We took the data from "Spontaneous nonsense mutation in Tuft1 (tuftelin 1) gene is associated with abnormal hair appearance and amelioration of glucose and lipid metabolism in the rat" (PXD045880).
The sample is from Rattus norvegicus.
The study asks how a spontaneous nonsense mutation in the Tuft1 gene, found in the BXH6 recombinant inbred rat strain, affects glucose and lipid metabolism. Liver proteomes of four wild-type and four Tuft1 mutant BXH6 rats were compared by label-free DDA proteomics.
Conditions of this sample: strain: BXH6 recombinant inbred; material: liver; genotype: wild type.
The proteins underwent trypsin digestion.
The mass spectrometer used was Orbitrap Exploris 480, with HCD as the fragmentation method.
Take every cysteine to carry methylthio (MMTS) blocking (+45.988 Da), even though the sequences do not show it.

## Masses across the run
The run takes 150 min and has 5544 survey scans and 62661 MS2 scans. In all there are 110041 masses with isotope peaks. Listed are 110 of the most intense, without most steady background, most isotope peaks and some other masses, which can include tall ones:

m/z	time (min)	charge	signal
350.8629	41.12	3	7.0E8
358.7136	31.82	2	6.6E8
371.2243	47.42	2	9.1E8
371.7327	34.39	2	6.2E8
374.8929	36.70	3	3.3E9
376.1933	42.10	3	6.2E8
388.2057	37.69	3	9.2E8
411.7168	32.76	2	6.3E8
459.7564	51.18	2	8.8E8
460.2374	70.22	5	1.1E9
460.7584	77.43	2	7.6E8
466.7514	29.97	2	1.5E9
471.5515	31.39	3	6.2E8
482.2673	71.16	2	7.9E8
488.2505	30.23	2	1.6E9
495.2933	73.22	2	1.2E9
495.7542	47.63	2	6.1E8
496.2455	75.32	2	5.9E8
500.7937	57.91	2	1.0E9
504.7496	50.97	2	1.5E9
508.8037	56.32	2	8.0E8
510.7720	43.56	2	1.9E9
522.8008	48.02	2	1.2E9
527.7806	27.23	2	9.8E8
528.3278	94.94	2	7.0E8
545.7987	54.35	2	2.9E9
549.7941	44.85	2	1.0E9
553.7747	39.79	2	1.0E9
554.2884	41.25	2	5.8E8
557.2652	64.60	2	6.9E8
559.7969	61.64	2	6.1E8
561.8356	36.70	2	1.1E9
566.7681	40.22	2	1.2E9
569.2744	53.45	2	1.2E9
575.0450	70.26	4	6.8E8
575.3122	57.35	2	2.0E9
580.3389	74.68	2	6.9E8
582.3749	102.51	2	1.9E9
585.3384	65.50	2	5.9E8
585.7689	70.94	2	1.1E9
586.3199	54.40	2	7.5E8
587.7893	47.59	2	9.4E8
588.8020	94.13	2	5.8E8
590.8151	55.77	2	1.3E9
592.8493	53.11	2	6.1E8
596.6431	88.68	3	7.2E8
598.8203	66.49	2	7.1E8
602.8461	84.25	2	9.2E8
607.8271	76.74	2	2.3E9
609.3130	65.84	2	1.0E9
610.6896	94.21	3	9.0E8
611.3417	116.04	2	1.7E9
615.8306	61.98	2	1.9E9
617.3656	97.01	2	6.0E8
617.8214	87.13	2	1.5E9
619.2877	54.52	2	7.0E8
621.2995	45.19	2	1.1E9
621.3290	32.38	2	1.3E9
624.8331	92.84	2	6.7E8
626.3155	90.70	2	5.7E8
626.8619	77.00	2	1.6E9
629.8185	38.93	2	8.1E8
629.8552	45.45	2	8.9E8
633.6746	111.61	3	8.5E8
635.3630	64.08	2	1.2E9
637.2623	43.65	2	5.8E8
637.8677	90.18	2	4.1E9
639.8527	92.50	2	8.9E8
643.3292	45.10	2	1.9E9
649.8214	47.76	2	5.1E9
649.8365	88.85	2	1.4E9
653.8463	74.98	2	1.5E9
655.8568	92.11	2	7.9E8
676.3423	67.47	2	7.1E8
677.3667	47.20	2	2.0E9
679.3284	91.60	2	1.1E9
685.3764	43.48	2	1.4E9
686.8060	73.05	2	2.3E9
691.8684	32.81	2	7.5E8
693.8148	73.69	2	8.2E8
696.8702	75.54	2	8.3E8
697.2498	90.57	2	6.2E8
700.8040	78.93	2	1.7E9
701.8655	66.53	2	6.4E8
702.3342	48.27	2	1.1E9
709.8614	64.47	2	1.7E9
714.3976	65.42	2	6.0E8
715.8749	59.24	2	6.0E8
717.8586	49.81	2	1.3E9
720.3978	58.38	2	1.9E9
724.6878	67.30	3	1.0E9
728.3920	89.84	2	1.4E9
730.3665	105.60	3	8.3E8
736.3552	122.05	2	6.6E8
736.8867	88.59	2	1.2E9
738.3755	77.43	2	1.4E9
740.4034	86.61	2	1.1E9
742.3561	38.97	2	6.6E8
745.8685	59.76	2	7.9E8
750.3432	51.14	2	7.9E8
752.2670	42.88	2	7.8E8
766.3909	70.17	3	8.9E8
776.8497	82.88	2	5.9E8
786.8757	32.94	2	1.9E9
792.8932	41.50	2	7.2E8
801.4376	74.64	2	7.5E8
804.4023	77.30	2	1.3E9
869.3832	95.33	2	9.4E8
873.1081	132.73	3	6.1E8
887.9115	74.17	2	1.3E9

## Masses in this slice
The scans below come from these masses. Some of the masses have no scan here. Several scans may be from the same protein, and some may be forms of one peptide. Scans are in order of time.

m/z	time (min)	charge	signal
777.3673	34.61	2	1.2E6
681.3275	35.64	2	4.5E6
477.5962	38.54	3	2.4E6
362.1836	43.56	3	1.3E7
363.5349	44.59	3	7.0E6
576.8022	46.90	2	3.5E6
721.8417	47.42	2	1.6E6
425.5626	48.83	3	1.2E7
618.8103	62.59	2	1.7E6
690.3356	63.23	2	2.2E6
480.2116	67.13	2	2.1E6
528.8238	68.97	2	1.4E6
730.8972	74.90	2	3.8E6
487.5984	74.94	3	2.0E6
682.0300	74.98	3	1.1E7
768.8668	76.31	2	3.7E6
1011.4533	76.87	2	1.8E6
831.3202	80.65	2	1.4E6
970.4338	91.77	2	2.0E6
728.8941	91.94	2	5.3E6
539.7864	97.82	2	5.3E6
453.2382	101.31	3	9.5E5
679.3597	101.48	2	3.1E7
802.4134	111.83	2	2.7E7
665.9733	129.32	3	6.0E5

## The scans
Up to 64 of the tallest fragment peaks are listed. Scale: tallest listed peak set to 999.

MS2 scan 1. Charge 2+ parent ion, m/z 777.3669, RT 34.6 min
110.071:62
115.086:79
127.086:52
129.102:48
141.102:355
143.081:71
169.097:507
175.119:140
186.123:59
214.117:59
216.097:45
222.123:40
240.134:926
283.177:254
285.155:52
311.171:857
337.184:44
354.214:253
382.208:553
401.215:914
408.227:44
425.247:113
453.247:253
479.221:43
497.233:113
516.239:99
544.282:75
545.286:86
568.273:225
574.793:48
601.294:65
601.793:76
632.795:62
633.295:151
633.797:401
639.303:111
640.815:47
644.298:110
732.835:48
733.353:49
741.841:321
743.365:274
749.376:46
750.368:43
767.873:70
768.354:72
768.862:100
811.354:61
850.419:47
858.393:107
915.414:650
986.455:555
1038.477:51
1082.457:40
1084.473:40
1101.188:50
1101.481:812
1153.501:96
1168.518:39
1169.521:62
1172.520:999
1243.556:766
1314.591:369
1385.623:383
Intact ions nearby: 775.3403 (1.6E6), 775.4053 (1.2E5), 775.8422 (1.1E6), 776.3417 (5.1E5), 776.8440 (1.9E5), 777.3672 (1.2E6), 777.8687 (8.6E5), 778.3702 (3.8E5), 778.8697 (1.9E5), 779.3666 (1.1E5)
Assignments: y1 = 175.119, y3 = 401.215, y4 = 516.239, y5 = 644.298, y6 = 743.365, y7 = 858.393, y8 = 915.414, y9 = 986.455, y10 = 1101.481, y11 = 1172.520, y12 = 1243.556, y13 = 1314.591, y14 = 1385.623, y15++ = 741.841, b2 = 169.097, b3 = 240.134, b4 = 311.171, b5 = 382.208, b6 = 453.247, b7 = 568.273, b8 = 639.303, b10 = 811.354, b12 = 1038.477, b13 = 1153.501, y15-H2O++ = 732.835, b3-H2O = 222.123, a2 = 141.102, a4 = 283.177, a5 = 354.214, precursor-H2O++ = 768.354, int AA-CO = 115.086, int AA = 143.081, int AAA = 214.117, int AAAA = 285.155, int PAAAAD = 497.233, precursor-H2O++ 13C = 768.862
Leading candidate: APAAAADAGDVQDPER
Match confidence: near certain, 99%
Source protein: Similar to human chromosome 1 open reading frame 198 (C19h1orf198, D3ZY47)

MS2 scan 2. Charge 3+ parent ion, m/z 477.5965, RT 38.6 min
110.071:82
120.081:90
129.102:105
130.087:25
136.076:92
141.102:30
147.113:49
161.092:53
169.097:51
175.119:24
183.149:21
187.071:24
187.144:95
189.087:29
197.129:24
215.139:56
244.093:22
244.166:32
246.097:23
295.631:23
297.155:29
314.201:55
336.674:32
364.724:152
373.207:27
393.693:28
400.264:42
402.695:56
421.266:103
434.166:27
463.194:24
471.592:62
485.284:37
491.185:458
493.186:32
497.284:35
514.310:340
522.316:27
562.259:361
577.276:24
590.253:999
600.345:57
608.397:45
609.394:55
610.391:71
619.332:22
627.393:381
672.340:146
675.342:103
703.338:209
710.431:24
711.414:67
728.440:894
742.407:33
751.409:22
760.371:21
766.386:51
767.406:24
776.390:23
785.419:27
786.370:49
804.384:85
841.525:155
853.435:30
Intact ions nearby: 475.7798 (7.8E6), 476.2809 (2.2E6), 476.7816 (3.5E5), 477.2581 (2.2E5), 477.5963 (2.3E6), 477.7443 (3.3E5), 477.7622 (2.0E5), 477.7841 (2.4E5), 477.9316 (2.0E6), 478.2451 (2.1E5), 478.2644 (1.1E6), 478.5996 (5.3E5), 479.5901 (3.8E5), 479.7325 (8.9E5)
Assignments: y1 = 147.113, y2 = 244.166, y3 = 400.264, y4 = 514.310, y5 = 627.393, y5++ = 314.201, y6 = 728.440, y6++ = 364.724, y7 = 841.525, y7++ = 421.266, b4 = 434.166, b5 = 491.185, b5++ = 246.097, b6 = 590.253, b6++ = 295.631, b7 = 703.338, b8 = 804.384, b8++ = 402.695, y1-H2O = 129.102, y1-NH3 = 130.087, y4-NH3 = 497.284, y6-H2O = 710.431, y6-NH3 = 711.414, b8-H2O = 786.370, b8-H2O++ = 393.693, a5 = 463.194, a6 = 562.259, a7 = 675.342, a8 = 776.390, precursor-H2O+++ = 471.592, int IT-CO = 187.144, int IT-H2O = 197.129, int IT = 215.139, int TLNR = 485.284
Leading candidate: RGCAGVITLNRPK
Match confidence: near certain, 99%
Source protein: 3-hydroxyisobutyryl-CoA hydrolase, mitochondrial (Hibch, Q5XIE6)

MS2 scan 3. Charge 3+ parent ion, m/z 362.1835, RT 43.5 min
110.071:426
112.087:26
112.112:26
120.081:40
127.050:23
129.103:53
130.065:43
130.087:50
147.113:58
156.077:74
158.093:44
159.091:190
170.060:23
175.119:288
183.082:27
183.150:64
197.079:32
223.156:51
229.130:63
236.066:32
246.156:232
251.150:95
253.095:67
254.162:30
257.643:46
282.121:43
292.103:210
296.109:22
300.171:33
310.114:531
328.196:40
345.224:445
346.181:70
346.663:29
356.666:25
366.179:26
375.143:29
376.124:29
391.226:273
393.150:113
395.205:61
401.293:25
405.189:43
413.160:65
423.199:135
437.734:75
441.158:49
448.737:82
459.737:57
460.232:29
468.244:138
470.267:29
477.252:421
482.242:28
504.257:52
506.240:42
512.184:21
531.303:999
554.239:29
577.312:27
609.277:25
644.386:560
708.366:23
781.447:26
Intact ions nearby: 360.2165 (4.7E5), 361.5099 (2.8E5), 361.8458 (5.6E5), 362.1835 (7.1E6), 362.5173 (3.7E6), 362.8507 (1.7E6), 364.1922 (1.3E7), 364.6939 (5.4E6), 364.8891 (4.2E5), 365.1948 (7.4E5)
Assignments: y1 = 175.119, y2 = 246.156, y3 = 345.224, y4 = 531.303, y5 = 644.386, y6 = 781.447, y6++ = 391.226, y7++ = 448.737, y8++ = 477.252, b4 = 441.158, b5 = 554.239, y1-NH3 = 158.093, y2-NH3 = 229.130, y3-NH3 = 328.196, y4-NH3++ = 257.643, y8-H2O++ = 468.244, a4 = 413.160, int HL-CO = 223.156, int HL = 251.150, int DH = 253.095, int LW = 300.171, int GDH = 310.114, int DHL = 366.179, int GDHL = 423.199, imm. H = 110.071, imm. R-NH3 = 112.087, imm. W = 159.091
Leading candidate: MGDHLWVAR
Match confidence: near certain, 99%
Source protein: Glutamine synthetase (Glul, P09606)

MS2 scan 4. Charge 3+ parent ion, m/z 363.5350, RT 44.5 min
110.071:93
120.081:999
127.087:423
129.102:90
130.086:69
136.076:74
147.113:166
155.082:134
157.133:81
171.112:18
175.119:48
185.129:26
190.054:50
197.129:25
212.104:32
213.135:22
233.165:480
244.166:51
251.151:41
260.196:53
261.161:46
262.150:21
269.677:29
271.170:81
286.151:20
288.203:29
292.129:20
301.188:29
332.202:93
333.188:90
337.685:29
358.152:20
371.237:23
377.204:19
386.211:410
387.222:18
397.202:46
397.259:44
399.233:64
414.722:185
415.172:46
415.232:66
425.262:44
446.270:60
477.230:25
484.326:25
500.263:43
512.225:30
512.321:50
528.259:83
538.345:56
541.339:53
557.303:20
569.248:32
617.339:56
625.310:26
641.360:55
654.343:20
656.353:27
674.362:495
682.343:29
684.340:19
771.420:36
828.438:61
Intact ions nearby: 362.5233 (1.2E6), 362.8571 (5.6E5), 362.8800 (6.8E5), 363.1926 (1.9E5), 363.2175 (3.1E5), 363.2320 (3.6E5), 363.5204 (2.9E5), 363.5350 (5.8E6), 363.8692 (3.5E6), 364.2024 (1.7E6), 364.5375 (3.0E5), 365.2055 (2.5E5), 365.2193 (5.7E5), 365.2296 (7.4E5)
Assignments: y1 = 147.113, y2 = 260.196, y3 = 397.259, y5 = 617.339, y6 = 674.362, y6++ = 337.685, y7 = 771.420, y7++ = 386.211, y8 = 828.438, y8++ = 414.722, b2 = 261.161, b4 = 415.232, y1-H2O = 129.102, y1-NH3 = 130.086, a2 = 233.165, int GP-CO = 127.087, int GP = 155.082, int IG = 171.112, int GPG = 212.104, int HL = 251.151, int GYH = 358.152, int GGYH = 415.172, int PGGYH = 512.225, int PGGYHL = 625.310, imm. H = 110.071, imm. F = 120.081, imm. Y = 136.076
Leading candidate: FIGPGGYHLK
Match confidence: near certain, 99%
Source protein: Polyribonucleotide nucleotidyltransferase 1, mitochondrial (Pnpt1, G3V6G7)

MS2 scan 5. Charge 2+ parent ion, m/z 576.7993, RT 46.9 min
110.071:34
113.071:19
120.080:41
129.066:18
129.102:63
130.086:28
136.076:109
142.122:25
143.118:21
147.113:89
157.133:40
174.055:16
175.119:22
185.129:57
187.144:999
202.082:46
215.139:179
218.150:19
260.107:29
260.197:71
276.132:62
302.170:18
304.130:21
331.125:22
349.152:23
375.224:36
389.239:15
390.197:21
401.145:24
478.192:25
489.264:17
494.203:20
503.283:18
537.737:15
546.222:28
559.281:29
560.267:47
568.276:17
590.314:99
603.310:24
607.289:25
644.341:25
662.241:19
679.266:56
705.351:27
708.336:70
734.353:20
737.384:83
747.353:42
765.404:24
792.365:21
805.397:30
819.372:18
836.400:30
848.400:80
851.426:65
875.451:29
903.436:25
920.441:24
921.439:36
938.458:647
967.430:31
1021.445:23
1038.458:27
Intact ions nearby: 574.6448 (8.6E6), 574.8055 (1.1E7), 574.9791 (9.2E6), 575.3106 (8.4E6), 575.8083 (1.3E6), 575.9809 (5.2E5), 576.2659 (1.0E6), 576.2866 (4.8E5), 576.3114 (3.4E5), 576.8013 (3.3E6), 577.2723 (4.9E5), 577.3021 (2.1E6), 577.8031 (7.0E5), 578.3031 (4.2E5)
Assignments: y1 = 147.113, y2 = 260.197, y3 = 375.224, y4 = 503.283, y5 = 590.314, y6 = 737.384, y7 = 851.426, y8 = 938.458, b2 = 215.139, b3 = 302.170, y1-H2O = 129.102, y1-NH3 = 130.086, y8-H2O = 920.441, y8-NH3 = 921.439, a2 = 187.144, int SN = 202.082, int SQD = 331.125, int SNF = 349.152, int FSQD = 478.192, imm. F = 120.080
Leading candidate: TISNFSQDIK
Match confidence: near certain, 99%
Source protein: Plastin 1 (Pls1, A0A0G2QC04)
Another precursor seems to contribute: IAMQTLDM[Oxidation]GR/2 at m/z 576.28, with y1 = 175.119, b2 = 185.129, y4 = 494.203, y5 = 607.289, y6 = 708.336, y8 = 967.430

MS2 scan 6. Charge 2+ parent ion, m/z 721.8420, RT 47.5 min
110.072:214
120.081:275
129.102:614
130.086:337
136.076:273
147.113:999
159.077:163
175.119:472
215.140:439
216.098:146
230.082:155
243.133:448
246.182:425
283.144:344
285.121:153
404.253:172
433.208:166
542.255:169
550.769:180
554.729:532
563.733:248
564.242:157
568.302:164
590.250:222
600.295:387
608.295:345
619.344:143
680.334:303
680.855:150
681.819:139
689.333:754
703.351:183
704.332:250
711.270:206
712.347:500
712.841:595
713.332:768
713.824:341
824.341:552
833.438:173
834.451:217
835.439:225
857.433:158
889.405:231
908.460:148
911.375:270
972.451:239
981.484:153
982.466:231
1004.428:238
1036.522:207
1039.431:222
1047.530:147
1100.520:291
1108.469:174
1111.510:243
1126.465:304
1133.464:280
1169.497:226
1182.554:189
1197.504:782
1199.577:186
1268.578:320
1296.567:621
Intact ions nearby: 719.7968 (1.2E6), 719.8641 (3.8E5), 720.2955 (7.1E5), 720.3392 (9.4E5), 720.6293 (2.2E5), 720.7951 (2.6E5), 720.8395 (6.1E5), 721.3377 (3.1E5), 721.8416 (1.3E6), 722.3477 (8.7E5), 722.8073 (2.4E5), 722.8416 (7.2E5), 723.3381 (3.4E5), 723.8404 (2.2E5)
Assignments: y1 = 147.113, y2 = 246.182, y4 = 404.253, y6 = 619.344, b5 = 711.270, b6 = 824.341, b7 = 911.375, b8 = 1039.431, b9 = 1126.465, b9++ = 563.733, b10 = 1197.504, b11 = 1296.567, y1-H2O = 129.102, y1-NH3 = 130.086, y11-H2O = 1268.578, b9-H2O = 1108.469, b9-H2O++ = 554.729, b10-H2O++ = 590.250, precursor-H2O++ = 712.841, precursor-NH3++ = 713.332, int SA = 159.077, int SQ = 216.098, imm. F = 120.081
Leading candidate: RFEECISQSAVK
Match confidence: near certain, 99%
Source protein: Mitofusin-2 (Mfn2, Q8R500)

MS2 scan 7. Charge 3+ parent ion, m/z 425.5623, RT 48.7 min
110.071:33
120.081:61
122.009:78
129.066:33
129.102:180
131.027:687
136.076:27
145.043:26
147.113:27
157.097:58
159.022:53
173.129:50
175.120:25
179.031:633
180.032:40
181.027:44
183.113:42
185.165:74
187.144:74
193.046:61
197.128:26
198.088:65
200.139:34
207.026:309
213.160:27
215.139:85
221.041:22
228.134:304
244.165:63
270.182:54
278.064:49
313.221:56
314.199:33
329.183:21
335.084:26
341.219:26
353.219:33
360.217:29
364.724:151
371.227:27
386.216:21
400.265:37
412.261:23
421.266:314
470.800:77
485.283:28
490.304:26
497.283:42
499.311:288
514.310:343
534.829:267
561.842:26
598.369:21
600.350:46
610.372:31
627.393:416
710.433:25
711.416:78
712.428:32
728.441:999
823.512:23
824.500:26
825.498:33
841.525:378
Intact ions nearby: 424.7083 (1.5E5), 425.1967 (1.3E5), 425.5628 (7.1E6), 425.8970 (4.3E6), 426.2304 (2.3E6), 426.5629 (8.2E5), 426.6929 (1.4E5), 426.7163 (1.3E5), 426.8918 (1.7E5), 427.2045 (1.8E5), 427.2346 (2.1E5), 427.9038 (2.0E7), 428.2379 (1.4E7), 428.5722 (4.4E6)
Compared with scan 2, the neutral mass is about 156.10 Da lighter. The peaks in common include scan 2's y3, y4, y5, y5++, y6, y6++, y7 and y7++. Shifted by that mass: scan 2's b4 to 278.064 (b3 here), b5 to 335.084 (b4 here).
Assignments: y1 = 147.113, y2 = 244.165, y3 = 400.265, y4 = 514.310, y5 = 627.393, y5++ = 314.199, y6 = 728.441, y6++ = 364.724, y7 = 841.525, y7++ = 421.266, y8++ = 470.800, y9++ = 499.311, y10++ = 534.829, b2 = 207.026, b3 = 278.064, b4 = 335.084, y1-H2O = 129.102, y4-NH3 = 497.283, y5-NH3 = 610.372, y6-H2O = 710.433, y6-NH3 = 711.416, y7-H2O = 823.512, y7-NH3 = 824.500, y7-H2O++ = 412.261, y9-H2O++ = 490.304, a2 = 179.031, int AG = 129.066, int GV = 157.097, int VI-CO = 185.165, int IT-CO = 187.144, int CA-CO = 193.046, int IT-H2O = 197.128, int LN-CO = 200.139, int VI = 213.160, int IT = 215.139, int CA = 221.041, int LN = 228.134, int GVI = 270.182, int TLN = 329.183, int AGVI = 341.219, int GVIT = 371.227, int TLNR = 485.283, a2 13C = 180.032
Leading candidate: GCAGVITLNRPK
Match confidence: near certain, 99%
Source protein: 3-hydroxyisobutyryl-CoA hydrolase, mitochondrial (Hibch, Q5XIE6)

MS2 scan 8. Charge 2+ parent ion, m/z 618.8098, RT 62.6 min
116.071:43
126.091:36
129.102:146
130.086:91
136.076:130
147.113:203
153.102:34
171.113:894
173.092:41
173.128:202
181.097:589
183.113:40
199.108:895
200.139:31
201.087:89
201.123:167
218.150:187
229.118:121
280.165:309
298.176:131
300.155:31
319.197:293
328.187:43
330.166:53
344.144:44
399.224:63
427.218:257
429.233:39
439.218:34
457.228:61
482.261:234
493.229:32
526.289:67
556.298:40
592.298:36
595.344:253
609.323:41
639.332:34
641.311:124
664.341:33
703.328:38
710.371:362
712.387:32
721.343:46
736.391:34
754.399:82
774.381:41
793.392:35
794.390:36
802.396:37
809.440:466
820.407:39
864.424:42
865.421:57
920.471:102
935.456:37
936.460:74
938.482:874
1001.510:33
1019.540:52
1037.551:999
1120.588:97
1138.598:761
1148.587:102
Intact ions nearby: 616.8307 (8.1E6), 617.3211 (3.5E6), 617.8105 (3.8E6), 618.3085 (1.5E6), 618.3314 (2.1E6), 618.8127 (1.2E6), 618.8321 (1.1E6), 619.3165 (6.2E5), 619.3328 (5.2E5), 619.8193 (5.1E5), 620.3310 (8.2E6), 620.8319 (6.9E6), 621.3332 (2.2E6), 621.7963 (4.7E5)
Assignments: -
Leading candidate: unassigned

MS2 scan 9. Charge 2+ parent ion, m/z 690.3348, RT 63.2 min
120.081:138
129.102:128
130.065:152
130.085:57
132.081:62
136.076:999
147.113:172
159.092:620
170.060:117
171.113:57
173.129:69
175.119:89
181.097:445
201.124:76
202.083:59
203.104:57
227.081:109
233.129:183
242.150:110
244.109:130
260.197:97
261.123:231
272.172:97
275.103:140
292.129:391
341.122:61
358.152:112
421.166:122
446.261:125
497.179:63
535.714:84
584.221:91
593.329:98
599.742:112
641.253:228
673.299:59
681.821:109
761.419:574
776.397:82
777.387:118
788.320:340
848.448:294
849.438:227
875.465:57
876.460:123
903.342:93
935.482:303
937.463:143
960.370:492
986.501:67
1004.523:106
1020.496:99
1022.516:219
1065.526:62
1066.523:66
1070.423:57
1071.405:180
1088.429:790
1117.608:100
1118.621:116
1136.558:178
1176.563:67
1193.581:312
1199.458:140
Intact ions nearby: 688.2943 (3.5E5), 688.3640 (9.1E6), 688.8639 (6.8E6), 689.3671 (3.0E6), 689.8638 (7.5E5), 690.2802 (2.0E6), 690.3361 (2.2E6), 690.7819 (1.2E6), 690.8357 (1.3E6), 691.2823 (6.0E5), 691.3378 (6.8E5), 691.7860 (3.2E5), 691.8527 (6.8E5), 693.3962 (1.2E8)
Assignments: y1 = 147.113, y2 = 260.197, y4 = 446.261, y5 = 593.329, y7 = 761.419, y8 = 848.448, y9 = 935.482, y10 = 1022.516, y11 = 1136.558, y12 = 1193.581, b2 = 244.109, b3 = 358.152, y1-H2O = 129.102, y1-NH3 = 130.085, y12-NH3 = 1176.563, b3-NH3 = 341.122, precursor-NH3++ = 681.821, imm. F = 120.081, imm. W = 159.092
Leading candidate: WGNSSSPAFGELK
Match confidence: near certain, 99%
Source protein: Methylenetetrahydrofolate reductase (Mthfr, A6IU41)
Another precursor seems to contribute: YQQGDFGYCPR/2 at m/z 690.28, with y1 = 175.119, y2 = 272.172, b2 = 292.129, y3 = 421.166, y5 = 641.253, y6 = 788.320, y8 = 960.370, y9 = 1088.429

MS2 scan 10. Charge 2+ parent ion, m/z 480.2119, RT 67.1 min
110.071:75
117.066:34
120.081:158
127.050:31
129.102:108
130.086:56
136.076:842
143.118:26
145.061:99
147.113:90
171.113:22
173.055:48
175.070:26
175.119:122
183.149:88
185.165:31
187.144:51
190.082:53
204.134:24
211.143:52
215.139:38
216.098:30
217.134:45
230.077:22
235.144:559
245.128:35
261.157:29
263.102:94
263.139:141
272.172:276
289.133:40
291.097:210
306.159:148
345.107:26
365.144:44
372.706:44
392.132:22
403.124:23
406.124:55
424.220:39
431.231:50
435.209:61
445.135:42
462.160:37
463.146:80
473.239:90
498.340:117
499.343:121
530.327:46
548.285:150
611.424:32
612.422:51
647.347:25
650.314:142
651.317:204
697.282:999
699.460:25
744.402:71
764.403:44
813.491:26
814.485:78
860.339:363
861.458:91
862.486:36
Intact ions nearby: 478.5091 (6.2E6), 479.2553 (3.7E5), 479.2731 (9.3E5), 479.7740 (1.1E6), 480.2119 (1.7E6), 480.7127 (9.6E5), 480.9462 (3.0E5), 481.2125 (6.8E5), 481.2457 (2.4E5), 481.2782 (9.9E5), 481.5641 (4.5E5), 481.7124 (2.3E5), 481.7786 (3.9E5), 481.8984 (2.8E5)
Assignments: y1 = 175.119, y2 = 306.159, y4 = 548.285, y5 = 697.282, y6 = 860.339, b2 = 263.139, y2-NH3 = 289.133, b2-H2O = 245.128, a2 = 235.144, int CLE = 392.132, imm. Y = 136.076
Leading candidate: VYCLEMR
Match confidence: near certain, 99%
Source protein: Mitofusin-2 (Mfn2, Q8R500)

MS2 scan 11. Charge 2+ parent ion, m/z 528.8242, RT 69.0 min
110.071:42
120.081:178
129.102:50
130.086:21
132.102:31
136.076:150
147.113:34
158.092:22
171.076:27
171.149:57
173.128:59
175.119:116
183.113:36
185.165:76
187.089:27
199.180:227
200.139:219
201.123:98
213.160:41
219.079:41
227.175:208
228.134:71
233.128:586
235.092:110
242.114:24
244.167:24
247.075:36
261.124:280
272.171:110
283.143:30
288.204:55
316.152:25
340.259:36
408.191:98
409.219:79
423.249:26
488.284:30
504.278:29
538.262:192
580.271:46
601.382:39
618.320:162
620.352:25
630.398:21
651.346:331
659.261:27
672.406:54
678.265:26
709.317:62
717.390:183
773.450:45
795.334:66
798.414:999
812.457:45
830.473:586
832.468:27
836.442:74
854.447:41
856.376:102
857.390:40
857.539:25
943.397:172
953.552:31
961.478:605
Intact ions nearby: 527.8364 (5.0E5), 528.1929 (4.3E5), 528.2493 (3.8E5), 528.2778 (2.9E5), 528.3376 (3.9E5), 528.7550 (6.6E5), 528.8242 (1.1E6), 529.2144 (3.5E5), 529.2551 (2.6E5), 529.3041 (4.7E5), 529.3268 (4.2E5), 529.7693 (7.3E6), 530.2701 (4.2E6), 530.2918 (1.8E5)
Assignments: y1 = 175.119, y2 = 288.204, y4 = 504.278, y5 = 618.320, y6 = 717.390, y7 = 830.473, b2 = 227.175, b3 = 340.259, y1-NH3 = 158.092, y7-H2O = 812.457, a2 = 199.180
Leading candidate: LLLVNSELR
Match confidence: near certain, 99%
Source protein: Rab interacting lysosomal protein (Rilp, A0ABK0LMG0)

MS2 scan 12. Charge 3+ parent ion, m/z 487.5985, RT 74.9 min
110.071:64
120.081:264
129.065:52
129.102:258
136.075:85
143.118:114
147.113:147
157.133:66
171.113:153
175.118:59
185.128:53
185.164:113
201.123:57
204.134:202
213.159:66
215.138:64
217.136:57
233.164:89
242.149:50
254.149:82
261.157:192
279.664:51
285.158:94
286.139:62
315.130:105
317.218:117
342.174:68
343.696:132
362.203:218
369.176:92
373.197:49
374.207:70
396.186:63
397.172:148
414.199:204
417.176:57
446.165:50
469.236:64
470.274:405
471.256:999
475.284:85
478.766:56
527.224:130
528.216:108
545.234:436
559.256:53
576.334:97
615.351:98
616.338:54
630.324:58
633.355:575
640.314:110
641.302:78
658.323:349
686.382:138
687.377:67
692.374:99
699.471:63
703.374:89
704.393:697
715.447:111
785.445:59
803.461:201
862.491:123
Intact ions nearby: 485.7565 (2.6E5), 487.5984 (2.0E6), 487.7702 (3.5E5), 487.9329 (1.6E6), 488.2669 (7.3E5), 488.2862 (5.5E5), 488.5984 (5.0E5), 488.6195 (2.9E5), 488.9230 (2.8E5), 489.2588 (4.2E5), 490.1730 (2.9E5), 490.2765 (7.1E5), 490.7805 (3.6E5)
Assignments: y1 = 147.113, y2 = 261.157, y3 = 362.203, y4 = 475.284, y5 = 576.334, y6 = 633.355, y7 = 704.393, y8 = 803.461, b3 = 315.130, b4 = 414.199, b5 = 545.234, b6 = 658.323, y1-H2O = 129.102, y5-H2O++ = 279.664, y6-H2O = 615.351, y7-H2O = 686.382, y7-H2O++ = 343.696, y8-H2O = 785.445, b4-H2O = 396.186, b4-NH3 = 397.172, b5-H2O = 527.224, b5-NH3 = 528.216, b6-H2O = 640.314, b6-NH3 = 641.302, a6 = 630.324, int AG = 129.065, int VA-CO = 143.118, int VA = 171.113, int IV-CO = 185.164, int IV = 213.159, int TL = 215.138, int ADV = 286.139
Leading candidate: QADVMIVAGTLTNK
Match confidence: near certain, 99%
Source protein: NADH dehydrogenase [ubiquinone] iron-sulfur protein 7, mitochondrial (Ndufs7, F7ELE5)

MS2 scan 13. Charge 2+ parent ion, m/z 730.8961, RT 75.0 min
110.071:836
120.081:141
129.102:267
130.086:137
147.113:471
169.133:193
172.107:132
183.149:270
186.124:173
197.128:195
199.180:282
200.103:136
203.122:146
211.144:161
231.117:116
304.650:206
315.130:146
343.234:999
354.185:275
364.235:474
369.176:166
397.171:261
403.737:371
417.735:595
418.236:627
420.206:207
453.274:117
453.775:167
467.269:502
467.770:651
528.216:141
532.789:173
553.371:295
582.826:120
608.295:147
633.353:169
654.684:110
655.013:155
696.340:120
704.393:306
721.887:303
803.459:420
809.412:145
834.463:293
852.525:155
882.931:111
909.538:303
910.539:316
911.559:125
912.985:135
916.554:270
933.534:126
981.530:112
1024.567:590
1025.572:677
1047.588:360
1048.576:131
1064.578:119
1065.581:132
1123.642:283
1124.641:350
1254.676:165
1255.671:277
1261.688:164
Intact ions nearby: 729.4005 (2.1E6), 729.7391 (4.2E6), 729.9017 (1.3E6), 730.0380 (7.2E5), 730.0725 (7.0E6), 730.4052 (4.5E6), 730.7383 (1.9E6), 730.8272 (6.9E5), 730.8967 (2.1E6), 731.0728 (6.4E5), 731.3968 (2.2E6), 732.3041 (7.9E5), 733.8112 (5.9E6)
Same neutral mass as scan 12, in a different charge state and at about the same time. Recurring here: scan 12's b3, y1, y6, y7 and y8.
Assignments: y1 = 147.113, y6 = 633.353, y7 = 704.393, y8 = 803.459, y9 = 916.554, y10 = 1047.588, y12 = 1261.688, b2 = 200.103, b3 = 315.130, y1-H2O = 129.102, y1-NH3 = 130.086, b4-NH3 = 397.171, b5-NH3 = 528.216, a2 = 172.107, precursor-H2O++ = 721.887
Leading candidate: QADVMIVAGTLTNK
Match confidence: near certain, 99%
Source protein: NADH dehydrogenase [ubiquinone] iron-sulfur protein 7, mitochondrial (Ndufs7, F7ELE5)

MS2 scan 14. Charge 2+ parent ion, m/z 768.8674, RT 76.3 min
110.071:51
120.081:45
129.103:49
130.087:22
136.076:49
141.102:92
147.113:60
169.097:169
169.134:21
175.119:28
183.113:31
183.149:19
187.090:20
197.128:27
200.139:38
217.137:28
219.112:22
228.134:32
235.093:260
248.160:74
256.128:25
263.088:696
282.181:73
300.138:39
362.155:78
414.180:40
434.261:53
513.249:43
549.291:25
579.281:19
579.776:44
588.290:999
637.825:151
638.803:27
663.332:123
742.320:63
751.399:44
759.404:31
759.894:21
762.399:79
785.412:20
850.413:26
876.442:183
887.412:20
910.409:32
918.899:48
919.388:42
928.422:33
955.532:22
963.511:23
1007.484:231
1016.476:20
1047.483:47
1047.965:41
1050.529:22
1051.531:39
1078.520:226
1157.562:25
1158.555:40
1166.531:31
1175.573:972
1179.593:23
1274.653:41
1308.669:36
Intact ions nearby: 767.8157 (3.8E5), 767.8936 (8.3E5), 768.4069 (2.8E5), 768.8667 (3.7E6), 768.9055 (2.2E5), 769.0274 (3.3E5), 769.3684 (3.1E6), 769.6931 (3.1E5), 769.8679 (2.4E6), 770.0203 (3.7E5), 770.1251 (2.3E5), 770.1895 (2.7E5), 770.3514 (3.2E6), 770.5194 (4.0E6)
Assignments: y1 = 147.113, y2 = 248.160, y4 = 434.261, y5 = 549.291, y6 = 663.332, y7 = 762.399, y8 = 876.442, y9 = 1007.484, y10 = 1078.520, y11 = 1175.573, y11++ = 588.290, y12 = 1274.653, y12++ = 637.825, b2 = 263.088, b3 = 362.155, y1-H2O = 129.103, y1-NH3 = 130.087, y11-H2O = 1157.562, y11-NH3 = 1158.555, y11-H2O++ = 579.281, y11-NH3++ = 579.776, a2 = 235.093, int PA-CO = 141.102, int PA = 169.097, int VP-CO = 169.134, int VP = 197.128, int PAM = 300.138, int PAMN = 414.180, int PAMNV = 513.249
Leading candidate: LCVPAMNVNDSVTK
Match confidence: near certain, 99%
Source protein: S-adenosylhomocysteine hydrolase-like protein 1 (Ahcyl1, B5DFN2)

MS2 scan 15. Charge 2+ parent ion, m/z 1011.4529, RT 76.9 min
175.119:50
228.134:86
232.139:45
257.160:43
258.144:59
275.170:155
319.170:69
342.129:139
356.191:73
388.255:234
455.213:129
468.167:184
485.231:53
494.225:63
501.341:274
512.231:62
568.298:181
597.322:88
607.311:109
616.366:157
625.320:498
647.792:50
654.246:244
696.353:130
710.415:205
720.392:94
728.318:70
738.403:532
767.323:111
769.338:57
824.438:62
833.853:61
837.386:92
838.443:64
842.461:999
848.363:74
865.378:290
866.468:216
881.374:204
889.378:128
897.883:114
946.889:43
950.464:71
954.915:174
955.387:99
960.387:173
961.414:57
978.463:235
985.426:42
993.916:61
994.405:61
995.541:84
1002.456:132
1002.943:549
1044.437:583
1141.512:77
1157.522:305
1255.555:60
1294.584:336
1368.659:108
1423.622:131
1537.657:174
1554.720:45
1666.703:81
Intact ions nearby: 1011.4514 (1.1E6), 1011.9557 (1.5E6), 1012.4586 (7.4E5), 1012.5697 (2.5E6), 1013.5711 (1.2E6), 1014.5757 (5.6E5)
Assignments: y1 = 175.119, y2 = 232.139, y3 = 319.170, y4 = 468.167, y5 = 654.246, y6 = 767.323, y7 = 881.374, y8 = 1044.437, y9 = 1157.522, y10 = 1294.584, y10++ = 647.792, y11 = 1423.622, y12 = 1537.657, y12++ = 769.338, y13 = 1666.703, y13++ = 833.853, y14++ = 897.883, y15++ = 954.915, b2 = 228.134, b3 = 356.191, b4 = 485.231, b6 = 728.318, b7 = 865.378, b8 = 978.463, b9 = 1141.512, b10 = 1255.555, b11 = 1368.659, b12 = 1554.720, y14-NH3++ = 889.378, b7-NH3 = 848.363, a7 = 837.386, a8 = 950.464, precursor-H2O++ = 1002.456, precursor-NH3++ = 1002.943
Leading candidate: LNQENEHIYNLWCSGR
Match confidence: near certain, 99%
Source protein: PAT complex subunit CCDC47 (Ccdc47, Q5U2X6)

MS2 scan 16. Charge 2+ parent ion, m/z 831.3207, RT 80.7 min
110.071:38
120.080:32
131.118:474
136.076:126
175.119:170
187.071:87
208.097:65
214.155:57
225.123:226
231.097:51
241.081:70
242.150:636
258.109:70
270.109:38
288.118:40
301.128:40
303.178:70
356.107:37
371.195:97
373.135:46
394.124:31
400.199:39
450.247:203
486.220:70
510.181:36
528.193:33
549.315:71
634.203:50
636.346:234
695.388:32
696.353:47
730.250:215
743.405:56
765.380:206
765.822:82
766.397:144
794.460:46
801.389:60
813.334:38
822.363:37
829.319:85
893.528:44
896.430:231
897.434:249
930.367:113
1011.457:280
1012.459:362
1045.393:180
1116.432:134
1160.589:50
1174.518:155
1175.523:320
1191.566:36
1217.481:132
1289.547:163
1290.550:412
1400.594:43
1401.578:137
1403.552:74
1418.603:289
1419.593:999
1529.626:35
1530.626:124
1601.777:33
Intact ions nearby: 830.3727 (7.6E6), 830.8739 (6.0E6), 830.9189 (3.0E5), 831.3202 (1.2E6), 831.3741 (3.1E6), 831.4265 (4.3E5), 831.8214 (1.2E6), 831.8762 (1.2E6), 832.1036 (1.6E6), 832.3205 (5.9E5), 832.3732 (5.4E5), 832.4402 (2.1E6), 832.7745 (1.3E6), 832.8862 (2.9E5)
Assignments: y1 = 175.119, y6 = 730.250, y7 = 829.319, y8 = 930.367, y9 = 1045.393, y10 = 1116.432, y11 = 1217.481, y13 = 1403.552, b2-H2O = 241.081, b5-H2O = 528.193, a2 = 231.097, a3 = 288.118
Leading candidate: EEGETADTVGCCSLR
Match confidence: very likely, 90%
Source protein: DNA topoisomerase 1 (Top1, Q9WUL0) (or a close relative)

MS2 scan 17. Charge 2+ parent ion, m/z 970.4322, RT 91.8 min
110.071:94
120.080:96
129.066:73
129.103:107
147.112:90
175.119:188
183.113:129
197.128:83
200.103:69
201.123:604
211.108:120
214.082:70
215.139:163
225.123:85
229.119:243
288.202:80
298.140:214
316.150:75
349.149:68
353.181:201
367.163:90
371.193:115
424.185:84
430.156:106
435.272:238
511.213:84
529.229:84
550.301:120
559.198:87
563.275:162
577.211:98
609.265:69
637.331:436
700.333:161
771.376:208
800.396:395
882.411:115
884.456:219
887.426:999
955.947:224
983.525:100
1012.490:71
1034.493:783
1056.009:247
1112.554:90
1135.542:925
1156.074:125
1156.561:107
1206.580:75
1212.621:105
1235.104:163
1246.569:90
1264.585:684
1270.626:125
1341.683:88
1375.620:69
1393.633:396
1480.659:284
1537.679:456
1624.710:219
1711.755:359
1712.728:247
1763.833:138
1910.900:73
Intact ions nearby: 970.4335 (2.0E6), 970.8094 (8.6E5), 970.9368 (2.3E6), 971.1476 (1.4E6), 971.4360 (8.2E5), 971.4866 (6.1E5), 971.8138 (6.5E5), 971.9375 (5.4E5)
Assignments: y1 = 175.119, y2 = 288.202, y3 = 435.272, y4 = 550.301, y5 = 637.331, y6 = 800.396, y7 = 887.426, y8 = 1034.493, y9 = 1135.542, y10 = 1264.585, y11 = 1393.633, y12 = 1480.659, y13 = 1537.679, y14 = 1624.710, y15 = 1711.755, b2 = 229.119, b3 = 316.150, y10-H2O = 1246.569, y11-H2O = 1375.620, b2-H2O = 211.108, b3-H2O = 298.140, b6-H2O = 529.229, a2 = 201.123, imm. F = 120.080
Leading candidate: EVSSGSEETFSYSDFLR
Match confidence: near certain, 99%
Source protein: Allograft inflammatory factor 1 (Aif1, P55009)

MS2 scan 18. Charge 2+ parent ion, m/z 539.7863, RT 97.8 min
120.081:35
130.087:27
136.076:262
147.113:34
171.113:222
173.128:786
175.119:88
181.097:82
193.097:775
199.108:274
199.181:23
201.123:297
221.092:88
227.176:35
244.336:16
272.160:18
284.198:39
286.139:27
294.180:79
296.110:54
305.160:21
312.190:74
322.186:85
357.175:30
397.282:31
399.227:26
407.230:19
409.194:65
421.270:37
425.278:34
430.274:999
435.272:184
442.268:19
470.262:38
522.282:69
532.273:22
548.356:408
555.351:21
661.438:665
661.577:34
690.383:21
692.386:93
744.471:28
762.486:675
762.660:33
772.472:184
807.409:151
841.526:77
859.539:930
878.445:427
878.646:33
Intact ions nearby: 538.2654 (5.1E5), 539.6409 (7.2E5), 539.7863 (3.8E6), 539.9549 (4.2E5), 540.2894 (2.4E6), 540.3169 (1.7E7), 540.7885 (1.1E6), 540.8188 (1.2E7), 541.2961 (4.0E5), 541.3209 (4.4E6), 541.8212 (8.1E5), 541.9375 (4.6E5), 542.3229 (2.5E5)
Assignments: y1 = 147.113, y2 = 296.110, y3 = 409.194, y4 = 522.282, y6 = 692.386, y7 = 807.409, y8 = 878.445, b2 = 201.123, b3 = 272.160, y1-NH3 = 130.087, a2 = 173.128, int GIL = 284.198, int DGI = 286.139, int LADG = 357.175, int GILL = 397.282, int DGIL = 399.227
Leading candidate: SLADGILLCK
Match confidence: near certain, 99%
Source protein: Plastin 1 (Pls1, A0A0G2QC04)

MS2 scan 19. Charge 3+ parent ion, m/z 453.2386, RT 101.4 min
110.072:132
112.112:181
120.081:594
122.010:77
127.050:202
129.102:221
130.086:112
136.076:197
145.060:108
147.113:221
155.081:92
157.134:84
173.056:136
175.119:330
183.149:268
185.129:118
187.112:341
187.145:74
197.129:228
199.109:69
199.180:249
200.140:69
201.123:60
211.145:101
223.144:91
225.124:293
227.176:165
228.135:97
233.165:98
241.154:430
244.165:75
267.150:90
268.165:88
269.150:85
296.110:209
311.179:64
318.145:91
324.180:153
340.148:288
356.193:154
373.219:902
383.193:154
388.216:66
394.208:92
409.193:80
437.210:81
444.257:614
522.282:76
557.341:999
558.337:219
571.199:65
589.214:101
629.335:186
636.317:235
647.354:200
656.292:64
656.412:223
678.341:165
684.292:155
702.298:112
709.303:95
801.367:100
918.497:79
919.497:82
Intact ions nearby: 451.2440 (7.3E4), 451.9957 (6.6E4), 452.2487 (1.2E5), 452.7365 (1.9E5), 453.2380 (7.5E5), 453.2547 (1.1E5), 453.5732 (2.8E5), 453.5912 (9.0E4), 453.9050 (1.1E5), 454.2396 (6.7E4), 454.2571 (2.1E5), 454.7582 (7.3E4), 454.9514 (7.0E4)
Assignments: y1 = 175.119, y3 = 373.219, y3++ = 187.112, y4 = 444.257, y5 = 557.341, y6 = 656.412, y8 = 918.497, b2 = 173.056, b6 = 589.214, b7 = 702.298, b8 = 801.367, y3-NH3 = 356.193, b6-H2O = 571.199, b7-H2O = 684.292, a2 = 145.060, int GPI = 268.165, int DGPI = 383.193, y8 13C = 919.497
Leading candidate: GDGPICLVLAPTR
Match confidence: near certain, 99%
Source protein: RNA helicase (Ddx17, A6HSS3)

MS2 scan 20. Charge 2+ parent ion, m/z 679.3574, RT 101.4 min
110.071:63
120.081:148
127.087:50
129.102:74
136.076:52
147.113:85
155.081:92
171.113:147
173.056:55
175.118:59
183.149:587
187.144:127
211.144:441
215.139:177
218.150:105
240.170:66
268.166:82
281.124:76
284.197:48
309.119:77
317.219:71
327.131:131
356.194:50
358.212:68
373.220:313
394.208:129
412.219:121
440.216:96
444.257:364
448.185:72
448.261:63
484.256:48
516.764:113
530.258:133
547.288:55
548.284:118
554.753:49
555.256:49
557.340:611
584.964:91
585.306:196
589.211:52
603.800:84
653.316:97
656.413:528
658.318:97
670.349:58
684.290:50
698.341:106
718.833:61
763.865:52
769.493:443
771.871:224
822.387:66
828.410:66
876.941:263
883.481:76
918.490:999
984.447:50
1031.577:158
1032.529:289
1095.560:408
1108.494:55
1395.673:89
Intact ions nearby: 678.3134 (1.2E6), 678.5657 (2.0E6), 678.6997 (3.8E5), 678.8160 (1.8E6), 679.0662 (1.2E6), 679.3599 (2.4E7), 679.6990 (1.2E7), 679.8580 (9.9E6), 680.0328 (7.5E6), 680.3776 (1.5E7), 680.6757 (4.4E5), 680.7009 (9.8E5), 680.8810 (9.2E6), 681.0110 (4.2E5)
The same neutral mass as scan 19, in a different charge state and at about the same time. Shared peaks include scan 19's b2, b6, y1, y3, y4, y5, y6 and y8.
Assignments: y1 = 175.118, y3 = 373.220, y4 = 444.257, y5 = 557.340, y6 = 656.413, y7 = 769.493, y8 = 918.490, y9 = 1031.577, b2 = 173.056, b4 = 327.131, b5 = 440.216, b6 = 589.211, y3-NH3 = 356.194, b4-H2O = 309.119, b7-H2O = 684.290, a5 = 412.219, precursor-H2O++ = 670.349, int GP-CO = 127.087, int GP = 155.081, int PI-CO = 183.149, int PI = 211.144, int GPI = 268.166, int VLA = 284.197
Leading candidate: GDGPICLVLAPTR
Match confidence: near certain, 99%
Source protein: RNA helicase (Ddx17, A6HSS3)

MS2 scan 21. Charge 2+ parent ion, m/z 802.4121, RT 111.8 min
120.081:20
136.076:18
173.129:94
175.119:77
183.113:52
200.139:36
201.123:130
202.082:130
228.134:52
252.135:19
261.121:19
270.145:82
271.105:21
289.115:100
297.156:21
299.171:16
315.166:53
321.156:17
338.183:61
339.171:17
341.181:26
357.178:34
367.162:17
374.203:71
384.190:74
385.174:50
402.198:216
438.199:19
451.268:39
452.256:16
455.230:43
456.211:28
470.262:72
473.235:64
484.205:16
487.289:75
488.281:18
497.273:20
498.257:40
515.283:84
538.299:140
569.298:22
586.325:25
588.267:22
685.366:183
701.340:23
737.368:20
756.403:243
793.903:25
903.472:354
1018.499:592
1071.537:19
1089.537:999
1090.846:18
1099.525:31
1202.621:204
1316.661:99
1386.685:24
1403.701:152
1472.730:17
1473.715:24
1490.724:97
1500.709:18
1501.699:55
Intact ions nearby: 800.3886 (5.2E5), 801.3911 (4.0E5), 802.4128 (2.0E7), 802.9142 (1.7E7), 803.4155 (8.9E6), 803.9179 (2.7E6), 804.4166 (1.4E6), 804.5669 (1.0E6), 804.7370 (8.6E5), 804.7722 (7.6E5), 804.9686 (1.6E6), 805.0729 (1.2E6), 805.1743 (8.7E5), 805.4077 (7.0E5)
Assignments: y1 = 175.119, y2 = 338.183, y3 = 451.268, y4 = 538.299, y5 = 685.366, y6 = 756.403, y7 = 903.472, y8 = 1018.499, y9 = 1089.537, y10 = 1202.621, y11 = 1316.661, y12 = 1403.701, y13 = 1490.724, b2 = 201.123, b4 = 402.198, b5 = 515.283, b6 = 586.325, b7 = 701.340, y2-NH3 = 321.156, y13-H2O = 1472.730, b2-H2O = 183.113, b3-H2O = 270.145, b4-H2O = 384.190, b4-NH3 = 385.174, b5-H2O = 497.273, b5-NH3 = 498.257, b6-NH3 = 569.298, a2 = 173.129, a4 = 374.203, a5 = 487.289, precursor-NH3++ = 793.903, int NL-CO = 200.139, int SN = 202.082, int NL = 228.134, int SSN-H2O = 271.105, int SSN = 289.115, int SNL-H2O = 297.156, int NLA = 299.171, int SNL = 315.166, imm. F = 120.081, imm. Y = 136.076
Leading candidate: ISSNLADFAFSLYR
Match confidence: near certain, 99%
Source protein: Alpha-1-antiproteinase (Serpina1, P17475)

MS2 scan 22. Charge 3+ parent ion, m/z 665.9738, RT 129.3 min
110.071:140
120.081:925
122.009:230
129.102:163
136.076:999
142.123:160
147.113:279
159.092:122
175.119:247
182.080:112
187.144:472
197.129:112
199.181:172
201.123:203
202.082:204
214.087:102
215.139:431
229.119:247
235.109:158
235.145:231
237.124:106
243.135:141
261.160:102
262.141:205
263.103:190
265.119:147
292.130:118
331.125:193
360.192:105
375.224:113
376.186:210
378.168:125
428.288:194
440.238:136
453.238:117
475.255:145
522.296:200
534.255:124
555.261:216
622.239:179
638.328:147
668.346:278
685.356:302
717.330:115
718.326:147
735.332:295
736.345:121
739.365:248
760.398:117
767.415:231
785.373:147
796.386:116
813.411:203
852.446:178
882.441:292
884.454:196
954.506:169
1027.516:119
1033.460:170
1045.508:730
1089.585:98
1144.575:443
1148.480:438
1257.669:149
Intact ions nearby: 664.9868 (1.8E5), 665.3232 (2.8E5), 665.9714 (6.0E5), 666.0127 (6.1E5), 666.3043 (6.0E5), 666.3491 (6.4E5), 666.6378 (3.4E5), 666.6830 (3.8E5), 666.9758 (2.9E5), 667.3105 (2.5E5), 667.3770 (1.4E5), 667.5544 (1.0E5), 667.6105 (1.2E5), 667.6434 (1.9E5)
Assignments: y1 = 147.113, y2 = 262.141, y3 = 375.224, y4 = 522.296, y5 = 685.356, y6 = 813.411, y7 = 884.454, y8 = 1033.460, y9 = 1148.480, b2 = 202.082, b3 = 331.125, b5 = 622.239, b6 = 735.332, y1-H2O = 129.102, y6-NH3 = 796.386, b6-H2O = 717.330, int FLD = 376.186, int EYQL = 534.255, imm. F = 120.081, imm. Y = 136.076
Leading candidate: SNEYQLIDCAQYFLDK
Match confidence: very likely, 90%
Source protein: Guanine nucleotide-binding protein G(s) subunit alpha isoforms short (Gnas, P63095)

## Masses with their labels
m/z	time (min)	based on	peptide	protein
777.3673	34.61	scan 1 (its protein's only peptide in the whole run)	APAAAADAGDVQDPER	C19h1orf198 (rests on one peptide)
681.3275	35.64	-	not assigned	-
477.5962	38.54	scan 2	RGCAGVITLNRPK	Hibch
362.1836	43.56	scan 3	MGDHLWVAR	Glul
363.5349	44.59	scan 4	FIGPGGYHLK	Pnpt1
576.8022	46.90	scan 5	TISNFSQDIK	Pls1
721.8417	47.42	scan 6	RFEECISQSAVK	Mfn2
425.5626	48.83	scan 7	GCAGVITLNRPK	Hibch
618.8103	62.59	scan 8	not assigned	-
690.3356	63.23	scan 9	WGNSSSPAFGELK	Mthfr
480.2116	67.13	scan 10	VYCLEMR	Mfn2
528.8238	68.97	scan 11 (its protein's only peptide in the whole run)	LLLVNSELR	Rilp (rests on one peptide)
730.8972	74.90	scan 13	QADVMIVAGTLTNK	Ndufs7
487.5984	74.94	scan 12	QADVMIVAGTLTNK	Ndufs7
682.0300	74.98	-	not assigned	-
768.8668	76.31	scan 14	LCVPAMNVNDSVTK	Ahcyl1
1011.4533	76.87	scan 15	LNQENEHIYNLWCSGR	Ccdc47
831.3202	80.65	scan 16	EEGETADTVGCCSLR	Top1 (or a close relative)
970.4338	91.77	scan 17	EVSSGSEETFSYSDFLR	Aif1
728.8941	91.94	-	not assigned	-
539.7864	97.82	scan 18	SLADGILLCK	Pls1
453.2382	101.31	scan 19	GDGPICLVLAPTR	Ddx17
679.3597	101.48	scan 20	GDGPICLVLAPTR	Ddx17
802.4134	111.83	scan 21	ISSNLADFAFSLYR	Serpina1
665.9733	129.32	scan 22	SNEYQLIDCAQYFLDK	Gnas

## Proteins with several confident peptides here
- Scans 2 and 7: 2 peptides of 3-hydroxyisobutyryl-CoA hydrolase, mitochondrial (Hibch, Q5XIE6). These scans cover residues 42-54 of its 385 residues.
- Scans 5 and 18: 2 peptides of Plastin 1 (Pls1, A0A0G2QC04). These scans cover residues 158-167 and 287-296 of its 637 residues.
- Scans 6 and 10: 2 peptides of Mitofusin-2 (Mfn2, Q8R500). These scans cover residues 344-355 and 388-394 of its 757 residues.